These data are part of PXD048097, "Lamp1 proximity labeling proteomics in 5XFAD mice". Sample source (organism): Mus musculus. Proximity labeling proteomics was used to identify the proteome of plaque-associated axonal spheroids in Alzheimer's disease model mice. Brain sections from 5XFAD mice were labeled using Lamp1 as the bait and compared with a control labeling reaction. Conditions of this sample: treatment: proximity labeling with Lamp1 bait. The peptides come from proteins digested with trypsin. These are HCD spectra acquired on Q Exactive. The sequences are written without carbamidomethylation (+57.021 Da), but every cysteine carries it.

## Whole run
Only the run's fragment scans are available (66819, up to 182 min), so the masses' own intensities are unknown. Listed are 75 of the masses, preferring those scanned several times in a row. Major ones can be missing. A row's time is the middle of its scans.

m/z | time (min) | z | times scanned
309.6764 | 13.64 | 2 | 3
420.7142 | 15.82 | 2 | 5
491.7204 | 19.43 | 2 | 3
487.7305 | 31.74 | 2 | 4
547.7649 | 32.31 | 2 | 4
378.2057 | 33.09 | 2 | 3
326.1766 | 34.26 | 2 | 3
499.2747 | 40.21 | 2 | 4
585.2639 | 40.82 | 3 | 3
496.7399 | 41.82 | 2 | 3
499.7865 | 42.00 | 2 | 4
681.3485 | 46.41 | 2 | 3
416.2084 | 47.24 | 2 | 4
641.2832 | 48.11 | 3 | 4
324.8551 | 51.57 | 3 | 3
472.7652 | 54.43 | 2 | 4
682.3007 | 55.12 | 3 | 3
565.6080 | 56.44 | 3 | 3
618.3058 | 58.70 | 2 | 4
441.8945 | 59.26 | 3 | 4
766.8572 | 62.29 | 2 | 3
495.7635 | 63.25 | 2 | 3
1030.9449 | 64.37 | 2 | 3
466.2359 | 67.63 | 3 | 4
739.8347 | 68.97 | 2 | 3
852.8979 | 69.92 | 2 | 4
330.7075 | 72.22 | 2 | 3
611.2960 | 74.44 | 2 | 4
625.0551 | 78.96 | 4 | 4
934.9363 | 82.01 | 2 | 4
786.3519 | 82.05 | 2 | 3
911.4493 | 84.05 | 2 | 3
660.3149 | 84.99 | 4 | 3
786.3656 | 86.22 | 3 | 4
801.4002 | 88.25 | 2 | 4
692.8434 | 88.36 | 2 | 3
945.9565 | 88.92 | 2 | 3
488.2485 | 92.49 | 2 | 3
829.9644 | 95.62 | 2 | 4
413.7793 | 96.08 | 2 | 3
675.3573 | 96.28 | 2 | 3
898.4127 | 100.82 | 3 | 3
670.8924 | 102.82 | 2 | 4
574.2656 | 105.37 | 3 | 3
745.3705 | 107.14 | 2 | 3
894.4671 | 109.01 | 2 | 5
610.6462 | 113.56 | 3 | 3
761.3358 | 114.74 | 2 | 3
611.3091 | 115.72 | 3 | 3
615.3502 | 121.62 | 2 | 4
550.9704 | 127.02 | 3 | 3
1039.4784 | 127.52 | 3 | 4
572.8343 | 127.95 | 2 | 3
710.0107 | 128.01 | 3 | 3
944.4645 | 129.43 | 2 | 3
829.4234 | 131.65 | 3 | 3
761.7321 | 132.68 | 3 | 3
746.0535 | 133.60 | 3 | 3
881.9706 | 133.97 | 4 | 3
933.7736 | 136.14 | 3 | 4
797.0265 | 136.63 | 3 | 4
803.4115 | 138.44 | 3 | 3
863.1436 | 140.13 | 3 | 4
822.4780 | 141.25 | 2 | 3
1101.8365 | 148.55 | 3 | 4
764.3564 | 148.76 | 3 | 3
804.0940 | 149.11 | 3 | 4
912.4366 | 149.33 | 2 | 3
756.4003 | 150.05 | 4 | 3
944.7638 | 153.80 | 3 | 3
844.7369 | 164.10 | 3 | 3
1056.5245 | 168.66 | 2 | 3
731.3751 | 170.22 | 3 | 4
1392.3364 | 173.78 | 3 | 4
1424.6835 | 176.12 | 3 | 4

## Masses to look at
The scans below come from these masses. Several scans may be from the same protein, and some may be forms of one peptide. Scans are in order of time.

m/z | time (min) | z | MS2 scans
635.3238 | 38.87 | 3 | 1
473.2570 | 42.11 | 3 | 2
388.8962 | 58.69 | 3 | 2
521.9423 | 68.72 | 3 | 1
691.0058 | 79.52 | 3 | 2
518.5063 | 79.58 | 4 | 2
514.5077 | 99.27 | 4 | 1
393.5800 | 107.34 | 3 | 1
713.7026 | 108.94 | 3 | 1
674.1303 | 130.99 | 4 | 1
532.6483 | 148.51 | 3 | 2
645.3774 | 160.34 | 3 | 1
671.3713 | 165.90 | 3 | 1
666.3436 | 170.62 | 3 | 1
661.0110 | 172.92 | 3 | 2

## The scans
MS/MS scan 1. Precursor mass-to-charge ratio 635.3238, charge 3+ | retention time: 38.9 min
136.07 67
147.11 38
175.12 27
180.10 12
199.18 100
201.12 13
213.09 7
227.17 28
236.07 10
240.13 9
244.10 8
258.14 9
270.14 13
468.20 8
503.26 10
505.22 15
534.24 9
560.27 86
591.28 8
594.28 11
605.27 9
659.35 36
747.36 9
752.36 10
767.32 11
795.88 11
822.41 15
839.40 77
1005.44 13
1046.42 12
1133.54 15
Leading candidate: IISSIEQKEENKGGEDK
Match confidence: secure, 99%
From: 14-3-3 protein epsilon (Ywhae, P62259)
Peak labels:
ion	m/z
a2	199.18
y15(2+)	839.40
y1	147.11
b2	227.17
y5	505.22
y10	1133.54
y9	1005.44
int(IS)	201.12
y14(2+)	795.88
y13(2+)	752.36
int(KE-H2O)	240.13
int(KE)	258.14
y7	747.36

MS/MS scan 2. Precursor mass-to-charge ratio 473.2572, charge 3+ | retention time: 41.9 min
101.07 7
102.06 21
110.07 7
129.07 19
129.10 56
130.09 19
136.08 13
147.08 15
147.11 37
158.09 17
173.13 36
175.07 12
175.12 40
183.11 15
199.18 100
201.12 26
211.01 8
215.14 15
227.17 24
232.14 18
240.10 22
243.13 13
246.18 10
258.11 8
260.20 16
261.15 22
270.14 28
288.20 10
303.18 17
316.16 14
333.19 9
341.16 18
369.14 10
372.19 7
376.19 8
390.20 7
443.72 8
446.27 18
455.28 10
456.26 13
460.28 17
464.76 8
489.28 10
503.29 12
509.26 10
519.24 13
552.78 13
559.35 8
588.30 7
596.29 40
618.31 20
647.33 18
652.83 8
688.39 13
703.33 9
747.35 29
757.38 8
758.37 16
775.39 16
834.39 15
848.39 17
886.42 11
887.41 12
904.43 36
Compared with scan 1, this peptide measures about 486.20 Da lighter. Recurring here: scan 1's b2 and y1. Moved by the same mass, divided by the ion's charge: that scan's y7 to 261.15 (y2 here), y9 to 519.24 (y4 here), y10 to 647.33 (y5 here), y13(2+) to 509.26 (y8(2+) here), y14(2+) to 552.78 (y9(2+) here).
Leading candidate: IISSIEQKEENK
Match confidence: secure, 99%
From: 14-3-3 protein epsilon (Ywhae, P62259)
Peak labels:
ion	m/z
a2	199.18
y1-H2O	129.10
y10(2+)	596.29
y1	147.11
y7	904.43
b2	227.17
y2	261.15
imm E	102.06
y1-NH3	130.09
y5	647.33
y6-NH3	758.37
y6	775.39
y4	519.24
y9(2+)	552.78
y7-NH3	887.41
y7-H2O	886.42
y8(2+)	509.26
y11(2+)	652.83
y7-H2O(2+)	443.72
y6-H2O	757.38
y3	390.20
imm Q	101.07
y3-H2O	372.19

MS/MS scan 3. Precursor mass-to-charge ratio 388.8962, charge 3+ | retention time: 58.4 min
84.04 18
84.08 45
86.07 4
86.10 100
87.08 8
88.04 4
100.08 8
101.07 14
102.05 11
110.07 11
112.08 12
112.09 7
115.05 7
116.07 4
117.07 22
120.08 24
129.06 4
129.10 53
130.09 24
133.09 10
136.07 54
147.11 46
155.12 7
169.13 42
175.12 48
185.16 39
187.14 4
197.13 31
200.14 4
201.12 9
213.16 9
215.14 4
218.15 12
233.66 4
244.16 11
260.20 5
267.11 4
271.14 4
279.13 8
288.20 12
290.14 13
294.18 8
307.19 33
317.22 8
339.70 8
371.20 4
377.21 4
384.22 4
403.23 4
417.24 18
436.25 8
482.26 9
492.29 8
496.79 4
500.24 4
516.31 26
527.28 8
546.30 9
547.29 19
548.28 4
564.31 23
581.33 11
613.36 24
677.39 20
Leading candidate: VPPVPPNVAFK
Match confidence: favoured, 80%
From: Metal-response element-binding transcription factor 2 (Mtf2, Q02395), if the peptide is right
Peak labels:
ion	m/z
y1-H2O	129.10
y1	147.11
imm K-NH3	84.08
a2	169.13
b2	197.13
imm F	120.08
y1-NH3	130.09
b3	294.18
y8(2+)	436.25

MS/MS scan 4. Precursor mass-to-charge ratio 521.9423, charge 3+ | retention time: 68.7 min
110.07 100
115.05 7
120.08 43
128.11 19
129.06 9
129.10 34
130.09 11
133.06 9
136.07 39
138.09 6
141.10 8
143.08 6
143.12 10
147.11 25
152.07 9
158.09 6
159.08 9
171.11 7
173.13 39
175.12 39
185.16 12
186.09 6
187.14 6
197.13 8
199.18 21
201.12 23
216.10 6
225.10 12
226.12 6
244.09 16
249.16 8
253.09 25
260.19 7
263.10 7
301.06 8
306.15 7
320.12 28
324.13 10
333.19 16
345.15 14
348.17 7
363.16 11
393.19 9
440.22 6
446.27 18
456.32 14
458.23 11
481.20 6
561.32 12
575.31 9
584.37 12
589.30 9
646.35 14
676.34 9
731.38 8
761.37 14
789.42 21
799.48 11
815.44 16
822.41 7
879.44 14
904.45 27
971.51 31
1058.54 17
Leading candidate: VTPAHSPIDAEIGTR
Match confidence: secure, 99%
From: Valine--tRNA ligase, mitochondrial (Vars2, Q3U2A8)
Peak labels:
ion	m/z
imm H	110.07
a2	173.13
y1	175.12
y9	971.51
b2	201.12
y4	446.27
y10	1058.54
y3	333.19
y6	646.35
y7	761.37
y11-H2O(2+)	589.30
y5	575.31
int(PAHS)	393.19
int(PAH)	306.15
y1-NH3	158.09

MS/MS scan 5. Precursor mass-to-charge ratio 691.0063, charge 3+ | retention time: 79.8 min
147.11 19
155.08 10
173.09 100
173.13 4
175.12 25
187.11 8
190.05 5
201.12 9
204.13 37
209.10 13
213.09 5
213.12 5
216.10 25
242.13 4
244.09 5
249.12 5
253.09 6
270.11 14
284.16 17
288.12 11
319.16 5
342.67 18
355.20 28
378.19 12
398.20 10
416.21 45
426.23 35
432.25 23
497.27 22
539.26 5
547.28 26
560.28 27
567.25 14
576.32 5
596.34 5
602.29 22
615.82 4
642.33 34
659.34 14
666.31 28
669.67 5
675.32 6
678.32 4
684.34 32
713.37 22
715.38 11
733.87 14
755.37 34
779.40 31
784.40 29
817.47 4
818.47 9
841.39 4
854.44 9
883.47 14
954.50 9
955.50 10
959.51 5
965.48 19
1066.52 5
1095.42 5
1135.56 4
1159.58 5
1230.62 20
Leading candidate: ATDVM[+15.9949]AHVAGFTVAHDVSAR
Match confidence: secure, 99%
From: Oxaloacetate tautomerase Fahd2a, mitochondrial (Fahd2a, Q3TC72)
Peak labels:
ion	m/z
b2	173.09
y7	755.37
y6	684.34
y5	547.28
y1	175.12
y4	432.25
y12	1230.62
y6(2+)	342.67
y14(2+)	733.87
b3-H2O	270.11
y7(2+)	378.19
b3	288.12
y9	955.50
b2-H2O	155.08
y8	854.44
prec-CH4SO(3+)	669.67
y11	1159.58
b8	841.39

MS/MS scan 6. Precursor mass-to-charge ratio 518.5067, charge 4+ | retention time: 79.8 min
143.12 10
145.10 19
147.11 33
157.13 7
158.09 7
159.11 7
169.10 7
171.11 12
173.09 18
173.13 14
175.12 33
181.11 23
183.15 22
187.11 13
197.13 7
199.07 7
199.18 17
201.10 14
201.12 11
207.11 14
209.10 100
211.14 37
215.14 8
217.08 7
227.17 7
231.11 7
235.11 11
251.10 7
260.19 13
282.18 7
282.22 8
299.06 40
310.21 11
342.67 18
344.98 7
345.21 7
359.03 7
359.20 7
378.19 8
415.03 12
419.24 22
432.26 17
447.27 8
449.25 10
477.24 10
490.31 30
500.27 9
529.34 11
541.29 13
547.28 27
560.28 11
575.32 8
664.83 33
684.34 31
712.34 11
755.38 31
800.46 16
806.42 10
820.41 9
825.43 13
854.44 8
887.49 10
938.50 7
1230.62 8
The same neutral mass as scan 5, in a different charge state and at about the same time. Shared peaks include that scan's y4, y5, y6, y6(2+), y7, y7(2+), y8 and y12.
Leading candidate: ATDVM[+15.9949]AHVAGFTVAHDVSAR
Match confidence: probable, 90%
From: Oxaloacetate tautomerase Fahd2a, mitochondrial (Fahd2a, Q3TC72)
Peak labels:
ion	m/z
y1	175.12
y7	755.38
y6	684.34
y5	547.28
a2	145.10
y6(2+)	342.67
b2	173.09
y4	432.26
y8	854.44
y7(2+)	378.19
y12	1230.62
y1-NH3	158.09

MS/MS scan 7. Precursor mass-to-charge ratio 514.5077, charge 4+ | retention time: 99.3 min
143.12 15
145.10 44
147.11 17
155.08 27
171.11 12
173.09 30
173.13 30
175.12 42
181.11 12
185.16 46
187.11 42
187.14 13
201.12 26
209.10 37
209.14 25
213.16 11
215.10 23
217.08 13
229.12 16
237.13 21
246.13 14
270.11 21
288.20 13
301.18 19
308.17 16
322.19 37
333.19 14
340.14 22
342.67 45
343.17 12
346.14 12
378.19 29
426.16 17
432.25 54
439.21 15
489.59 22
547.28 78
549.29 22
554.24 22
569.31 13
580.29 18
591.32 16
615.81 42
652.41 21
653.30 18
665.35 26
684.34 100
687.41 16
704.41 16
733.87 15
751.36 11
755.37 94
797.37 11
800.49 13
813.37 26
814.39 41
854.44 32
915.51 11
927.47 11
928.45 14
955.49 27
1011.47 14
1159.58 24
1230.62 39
Against scan 5, the neutral mass is about 16.00 Da lighter. Shared peaks include scan 5's y6(2+), y7, y7(2+), y8, y9, y11, y12 and y14(2+).
Leading candidate: ATDVMAHVAGFTVAHDVSAR
Match confidence: secure, 99%
From: Oxaloacetate tautomerase Fahd2a, mitochondrial (Fahd2a, Q3TC72)
Peak labels:
ion	m/z
y6	684.34
y7	755.37
y5	547.28
y4	432.25
y6(2+)	342.67
a2	145.10
int(VS)	187.11
y1	175.12
y12(2+)	615.81
y12	1230.62
int(AH)	209.10
y8	854.44
b2	173.09
int(TV-CO)	173.13
y7(2+)	378.19
y9	955.49
b2-H2O	155.08
int(TV)	201.12
y13(2+)	665.35
int(HV-CO)	209.14
y11	1159.58
int(DV)	215.10
int(MAH)	340.14
y14(3+)	489.59
int(HV)	237.13
b3-H2O	270.11
y11(2+)	580.29
int(AHV)	308.17
int(VA-CO)	143.12
int(VMAH)	439.21
y14(2+)	733.87
y3	333.19
int(TD)	217.08
int(AH-CO)	181.11
int(VA)	171.11
int(DVM)	346.14

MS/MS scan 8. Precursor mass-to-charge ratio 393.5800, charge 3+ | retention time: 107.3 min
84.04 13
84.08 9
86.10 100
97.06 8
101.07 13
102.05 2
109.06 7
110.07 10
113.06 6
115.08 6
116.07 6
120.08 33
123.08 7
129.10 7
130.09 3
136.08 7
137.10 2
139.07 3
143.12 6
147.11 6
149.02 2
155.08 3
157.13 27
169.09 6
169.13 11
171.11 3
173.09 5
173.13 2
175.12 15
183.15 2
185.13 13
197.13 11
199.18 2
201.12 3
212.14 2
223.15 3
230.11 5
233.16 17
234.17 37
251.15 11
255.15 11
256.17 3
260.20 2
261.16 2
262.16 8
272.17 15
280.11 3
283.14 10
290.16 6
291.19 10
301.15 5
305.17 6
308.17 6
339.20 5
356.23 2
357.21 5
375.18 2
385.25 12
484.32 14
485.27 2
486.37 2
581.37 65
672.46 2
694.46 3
Leading candidate: ALATQLPVIPR
Match confidence: secure, 99%
From: Oxaloacetate tautomerase Fahd2a, mitochondrial (Fahd2a, Q3TC72)
Peak labels:
ion	m/z
imm L/I	86.10
y5	581.37
a2	157.13
y1	175.12
y2	272.17
y4	484.32
imm Q	101.07
imm Q-NH3	84.04
b2	185.13
y3	385.25
int(PV-CO)	169.13
y2-NH3	255.15
int(PV)	197.13
y5(2+)	291.19
int(ATQ-H2O)	283.14
int(ATQ)	301.15
b4-H2O	339.20
b4	357.21
int(TQ)	230.11
int(AT)	173.09
int(AT-H2O)	155.08
b3	256.17
y6	694.46
b5	485.27

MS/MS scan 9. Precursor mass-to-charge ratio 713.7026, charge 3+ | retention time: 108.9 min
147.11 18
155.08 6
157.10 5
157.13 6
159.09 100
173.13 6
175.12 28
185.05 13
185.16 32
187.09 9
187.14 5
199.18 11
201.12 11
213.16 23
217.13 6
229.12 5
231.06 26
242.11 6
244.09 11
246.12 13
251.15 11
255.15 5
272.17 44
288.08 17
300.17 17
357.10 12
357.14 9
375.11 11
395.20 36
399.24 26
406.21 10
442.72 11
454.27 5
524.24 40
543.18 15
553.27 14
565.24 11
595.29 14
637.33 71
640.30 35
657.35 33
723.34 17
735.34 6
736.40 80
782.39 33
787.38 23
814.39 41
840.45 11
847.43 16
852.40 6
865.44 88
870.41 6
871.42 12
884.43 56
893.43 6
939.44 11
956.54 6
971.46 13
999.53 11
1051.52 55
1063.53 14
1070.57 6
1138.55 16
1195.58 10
Leading candidate: VLWIPGSDHAGIATQAM[+15.9949]VEK
Match confidence: probable, 90%
From: Valine--tRNA ligase, mitochondrial (Vars2, Q3U2A8)
Peak labels:
ion	m/z
imm W	159.09
y16(2+)	814.39
y16-CH4SO(2+)	782.39
y6-CH4SO	657.35
a2	185.16
b3	399.24
b2	213.16
y1	147.11
y10	1063.53
y8	893.43
Probably co-isolated: DDGSWEVIEGYR (2+), giving y1 175.12, b2 231.06, b3 288.08, b4 375.11, y3 395.20, y4 524.24, y5 637.33, y6 736.40, y7 865.44, y8 1051.52, y9 1138.55

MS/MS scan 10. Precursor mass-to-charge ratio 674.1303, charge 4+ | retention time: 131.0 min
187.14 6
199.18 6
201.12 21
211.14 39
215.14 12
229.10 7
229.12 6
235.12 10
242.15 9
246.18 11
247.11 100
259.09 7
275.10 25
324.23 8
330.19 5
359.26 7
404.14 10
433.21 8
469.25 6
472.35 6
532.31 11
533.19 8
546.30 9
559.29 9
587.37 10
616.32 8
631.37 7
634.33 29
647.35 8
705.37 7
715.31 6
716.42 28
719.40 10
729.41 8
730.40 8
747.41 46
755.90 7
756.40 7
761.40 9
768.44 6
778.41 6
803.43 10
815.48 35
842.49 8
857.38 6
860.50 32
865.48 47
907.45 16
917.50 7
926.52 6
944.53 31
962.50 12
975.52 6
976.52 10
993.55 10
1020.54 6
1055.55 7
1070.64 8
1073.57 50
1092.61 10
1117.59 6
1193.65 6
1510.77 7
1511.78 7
Leading candidate: HPLTGQLLPLITDTTVQPHVGTGAVK
Match confidence: secure, 99%
From: Valine--tRNA ligase, mitochondrial (Vars2, Q3U2A8)
Peak labels:
ion	m/z
y9	865.48
b7	747.41
b8	860.50
b6	634.33
y2	246.18
y6	532.31
b2	235.12
y10-NH3	976.52
y10	993.55
y11	1092.61
y16-H2O(2+)	803.43
b10	1070.64
b8-H2O	842.49
b6-H2O	616.32
int(LLP)	324.23
b7-H2O	729.41
y15(2+) M+1	756.40
y18(2+)	917.50
y14(2+)	705.37
y15 M+1	1511.78
y15(2+)	755.90
y15	1510.77
y7	631.37
y8	768.44
y12	1193.65
b3-H2O	330.19

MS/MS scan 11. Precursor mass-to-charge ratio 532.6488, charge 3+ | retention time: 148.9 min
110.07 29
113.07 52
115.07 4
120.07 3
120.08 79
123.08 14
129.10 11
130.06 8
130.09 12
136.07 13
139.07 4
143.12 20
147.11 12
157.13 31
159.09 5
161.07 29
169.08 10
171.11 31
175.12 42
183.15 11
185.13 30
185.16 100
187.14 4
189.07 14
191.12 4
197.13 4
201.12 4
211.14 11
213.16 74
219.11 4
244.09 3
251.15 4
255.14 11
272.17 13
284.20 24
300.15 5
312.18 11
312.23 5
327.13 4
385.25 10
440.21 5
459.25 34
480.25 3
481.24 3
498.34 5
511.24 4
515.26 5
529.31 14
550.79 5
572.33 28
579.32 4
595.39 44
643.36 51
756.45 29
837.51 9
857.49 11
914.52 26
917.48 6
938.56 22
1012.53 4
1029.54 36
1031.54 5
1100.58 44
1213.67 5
Leading candidate: VLVALADGTLAIFHR
Match confidence: secure, 99%
From: C-Jun-amino-terminal kinase-interacting protein 3 (Mapk8ip3, Q9ESN9) (or a close relative)
Peak labels:
ion	m/z
a2	185.16
imm F	120.08
b2	213.16
y5	643.36
y10	1100.58
y1	175.12
y9	1029.54
y3	459.25
int(AL-CO)	157.13
int(VA)	171.11
int(AL)	185.13
imm H	110.07
y6	756.45
y4	572.33
y8	914.52
int(LVA)	284.20
int(VA-CO)	143.12
y7	857.49
y2	312.18
int(LAD)	300.15
y10(2+)	550.79
b3	312.23
y11	1213.67
int(ADG)	244.09
Probably co-isolated: GMAFLHTLEPLIPR (3+), giving b2 189.07, y2 272.17, y3 385.25, y4 498.34, y5 595.39, y7 837.51, y8 938.56

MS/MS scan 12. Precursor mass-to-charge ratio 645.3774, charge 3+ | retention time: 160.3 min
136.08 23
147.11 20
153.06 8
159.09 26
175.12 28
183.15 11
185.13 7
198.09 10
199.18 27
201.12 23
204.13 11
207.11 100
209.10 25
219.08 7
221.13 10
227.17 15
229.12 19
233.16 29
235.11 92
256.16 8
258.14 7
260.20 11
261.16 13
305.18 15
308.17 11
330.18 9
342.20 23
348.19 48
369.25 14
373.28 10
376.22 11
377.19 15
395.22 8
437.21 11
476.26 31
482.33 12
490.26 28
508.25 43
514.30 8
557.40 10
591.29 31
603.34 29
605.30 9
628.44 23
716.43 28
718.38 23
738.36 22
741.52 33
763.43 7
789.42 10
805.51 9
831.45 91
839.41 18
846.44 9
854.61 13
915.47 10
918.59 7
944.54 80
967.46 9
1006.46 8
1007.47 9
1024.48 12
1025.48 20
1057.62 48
Leading candidate: AHVEAPIAGSM[+15.9949]ILAAILLK
Match confidence: secure, 99%
From: NADH-ubiquinone oxidoreductase chain 4 (Mtnd4, P03911)
Peak labels:
ion	m/z
b5	508.25
y7	741.52
b2	209.10
b7	718.38
y6	628.44
y1	147.11
y8	854.61
b3	308.17
y2	260.20
b4	437.21
y3	373.28
b10-H2O	915.47
b8	789.42
y5	557.40
b9	846.44
b6	605.30
b8(2+)	395.22
Probably co-isolated: LFSMENWGGATFDVAMR (3+), giving y1 175.12, b2 261.16, b3 348.19, y3 377.19, y4 476.26, y5 591.29, y6 738.36, y7 839.41, y9 967.46, y10 1024.48

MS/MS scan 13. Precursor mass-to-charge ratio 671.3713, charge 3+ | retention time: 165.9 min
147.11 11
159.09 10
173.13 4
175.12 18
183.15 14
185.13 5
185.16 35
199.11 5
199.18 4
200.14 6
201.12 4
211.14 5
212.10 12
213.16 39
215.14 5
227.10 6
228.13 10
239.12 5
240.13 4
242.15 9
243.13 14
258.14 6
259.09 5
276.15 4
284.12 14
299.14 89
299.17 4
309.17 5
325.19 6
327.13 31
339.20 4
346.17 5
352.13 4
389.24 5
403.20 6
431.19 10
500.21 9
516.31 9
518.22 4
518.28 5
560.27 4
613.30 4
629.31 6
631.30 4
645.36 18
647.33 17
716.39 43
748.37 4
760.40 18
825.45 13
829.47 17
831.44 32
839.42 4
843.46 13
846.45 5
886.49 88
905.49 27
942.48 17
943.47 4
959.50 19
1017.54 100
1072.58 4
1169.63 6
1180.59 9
Leading candidate: IVLPEGFSPIQALEELEK
Match confidence: secure, 99%
From: WD repeat-containing protein 81 (Wdr81, Q5ND34)
Peak labels:
ion	m/z
b2	213.16
a2	185.16
y7	831.44
y8	959.50
y6	760.40
y5	647.33
y8-NH3	942.48
int(PEG)	284.12
b8-H2O	825.45
b8	843.46
y1	147.11
int(PEGF)	431.19
y5-H2O	629.31
y2-H2O	258.14
y10	1169.63
y4	518.28
y3	389.24
y2	276.15
int(PIQ)	339.20
y9	1072.58

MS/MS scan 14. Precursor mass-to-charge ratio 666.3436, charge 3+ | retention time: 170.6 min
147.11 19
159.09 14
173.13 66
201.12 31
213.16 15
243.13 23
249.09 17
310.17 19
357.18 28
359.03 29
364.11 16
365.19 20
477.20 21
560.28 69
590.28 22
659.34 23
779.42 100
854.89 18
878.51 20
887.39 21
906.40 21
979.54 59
Leading candidate: M[+15.9949]TDLLEEGITVIENIYK
Match confidence: secure, 99%
From: Syntaxin-binding protein 3 (Stxbp3, Q60770)
Peak labels:
ion	m/z
y6	779.42
int(TV-CO)	173.13
y8	979.54
int(TV)	201.12
int(IEN)	357.18
int(LE)	243.13
b5	590.28
b8-H2O	887.39
b4	477.20
y7	878.51
y1	147.11
y2	310.17
b2	249.09
b3	364.11
int(VI)	213.16

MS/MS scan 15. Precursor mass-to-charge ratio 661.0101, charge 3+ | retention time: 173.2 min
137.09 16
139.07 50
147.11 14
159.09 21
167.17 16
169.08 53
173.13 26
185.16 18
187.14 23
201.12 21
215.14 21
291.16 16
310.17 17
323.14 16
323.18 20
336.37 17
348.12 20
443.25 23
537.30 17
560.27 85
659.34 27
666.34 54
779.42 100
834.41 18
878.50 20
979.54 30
Relative to scan 14, the neutral mass is about 16.00 Da lighter. Shared peaks include that scan's y1, y2, y6, y7 and y8. Moved by the same mass: that scan's b3 to 348.12.
Leading candidate: MTDLLEEGITVIENIYK
Match confidence: secure, 99%
From: Syntaxin-binding protein 3 (Stxbp3, Q60770)
Peak labels:
ion	m/z
y6	779.42
y5	666.34
y8	979.54
int(TDLL)	443.25
b3	348.12
y7	878.50
y4	537.30
y2	310.17
y1	147.11

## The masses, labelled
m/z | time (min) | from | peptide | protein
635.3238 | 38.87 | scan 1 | IISSIEQKEENKGGEDK | Ywhae
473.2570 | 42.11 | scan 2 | IISSIEQKEENK | Ywhae
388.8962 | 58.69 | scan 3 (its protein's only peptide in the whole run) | VPPVPPNVAFK (uncertain) | Mtf2, if the peptide is right (rests on one peptide)
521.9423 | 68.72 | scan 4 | VTPAHSPIDAEIGTR | Vars2
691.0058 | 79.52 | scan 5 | ATDVM[+15.9949]AHVAGFTVAHDVSAR | Fahd2a
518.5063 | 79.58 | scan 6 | ATDVM[+15.9949]AHVAGFTVAHDVSAR | Fahd2a
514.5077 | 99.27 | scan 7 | ATDVMAHVAGFTVAHDVSAR | Fahd2a
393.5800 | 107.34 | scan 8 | ALATQLPVIPR | Fahd2a
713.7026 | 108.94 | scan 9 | VLWIPGSDHAGIATQAM[+15.9949]VEK | Vars2
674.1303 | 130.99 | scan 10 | HPLTGQLLPLITDTTVQPHVGTGAVK | Vars2
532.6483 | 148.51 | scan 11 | VLVALADGTLAIFHR | Mapk8ip3 (or a close relative)
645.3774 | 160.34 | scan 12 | AHVEAPIAGSM[+15.9949]ILAAILLK | Mtnd4
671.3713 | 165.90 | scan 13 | IVLPEGFSPIQALEELEK | Wdr81
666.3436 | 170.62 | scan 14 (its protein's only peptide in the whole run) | M[+15.9949]TDLLEEGITVIENIYK | Stxbp3 (rests on one peptide)
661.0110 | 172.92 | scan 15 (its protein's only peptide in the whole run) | MTDLLEEGITVIENIYK | Stxbp3 (rests on one peptide)

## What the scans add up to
- Scans 1 and 2: 2 peptides of 14-3-3 protein epsilon (Ywhae, P62259). These scans cover residues 62-78 of its 255 residues.
- Scans 4, 9 and 10: 3 peptides of Valine--tRNA ligase, mitochondrial (Vars2, Q3U2A8). These scans cover residues 177-196 and 367-407 of its 1060 residues.
- Scans 5, 6, 7 and 8: 2 peptides of Oxaloacetate tautomerase Fahd2a, mitochondrial (Fahd2a, Q3TC72). These scans cover residues 83-93 and 175-194 of its 313 residues.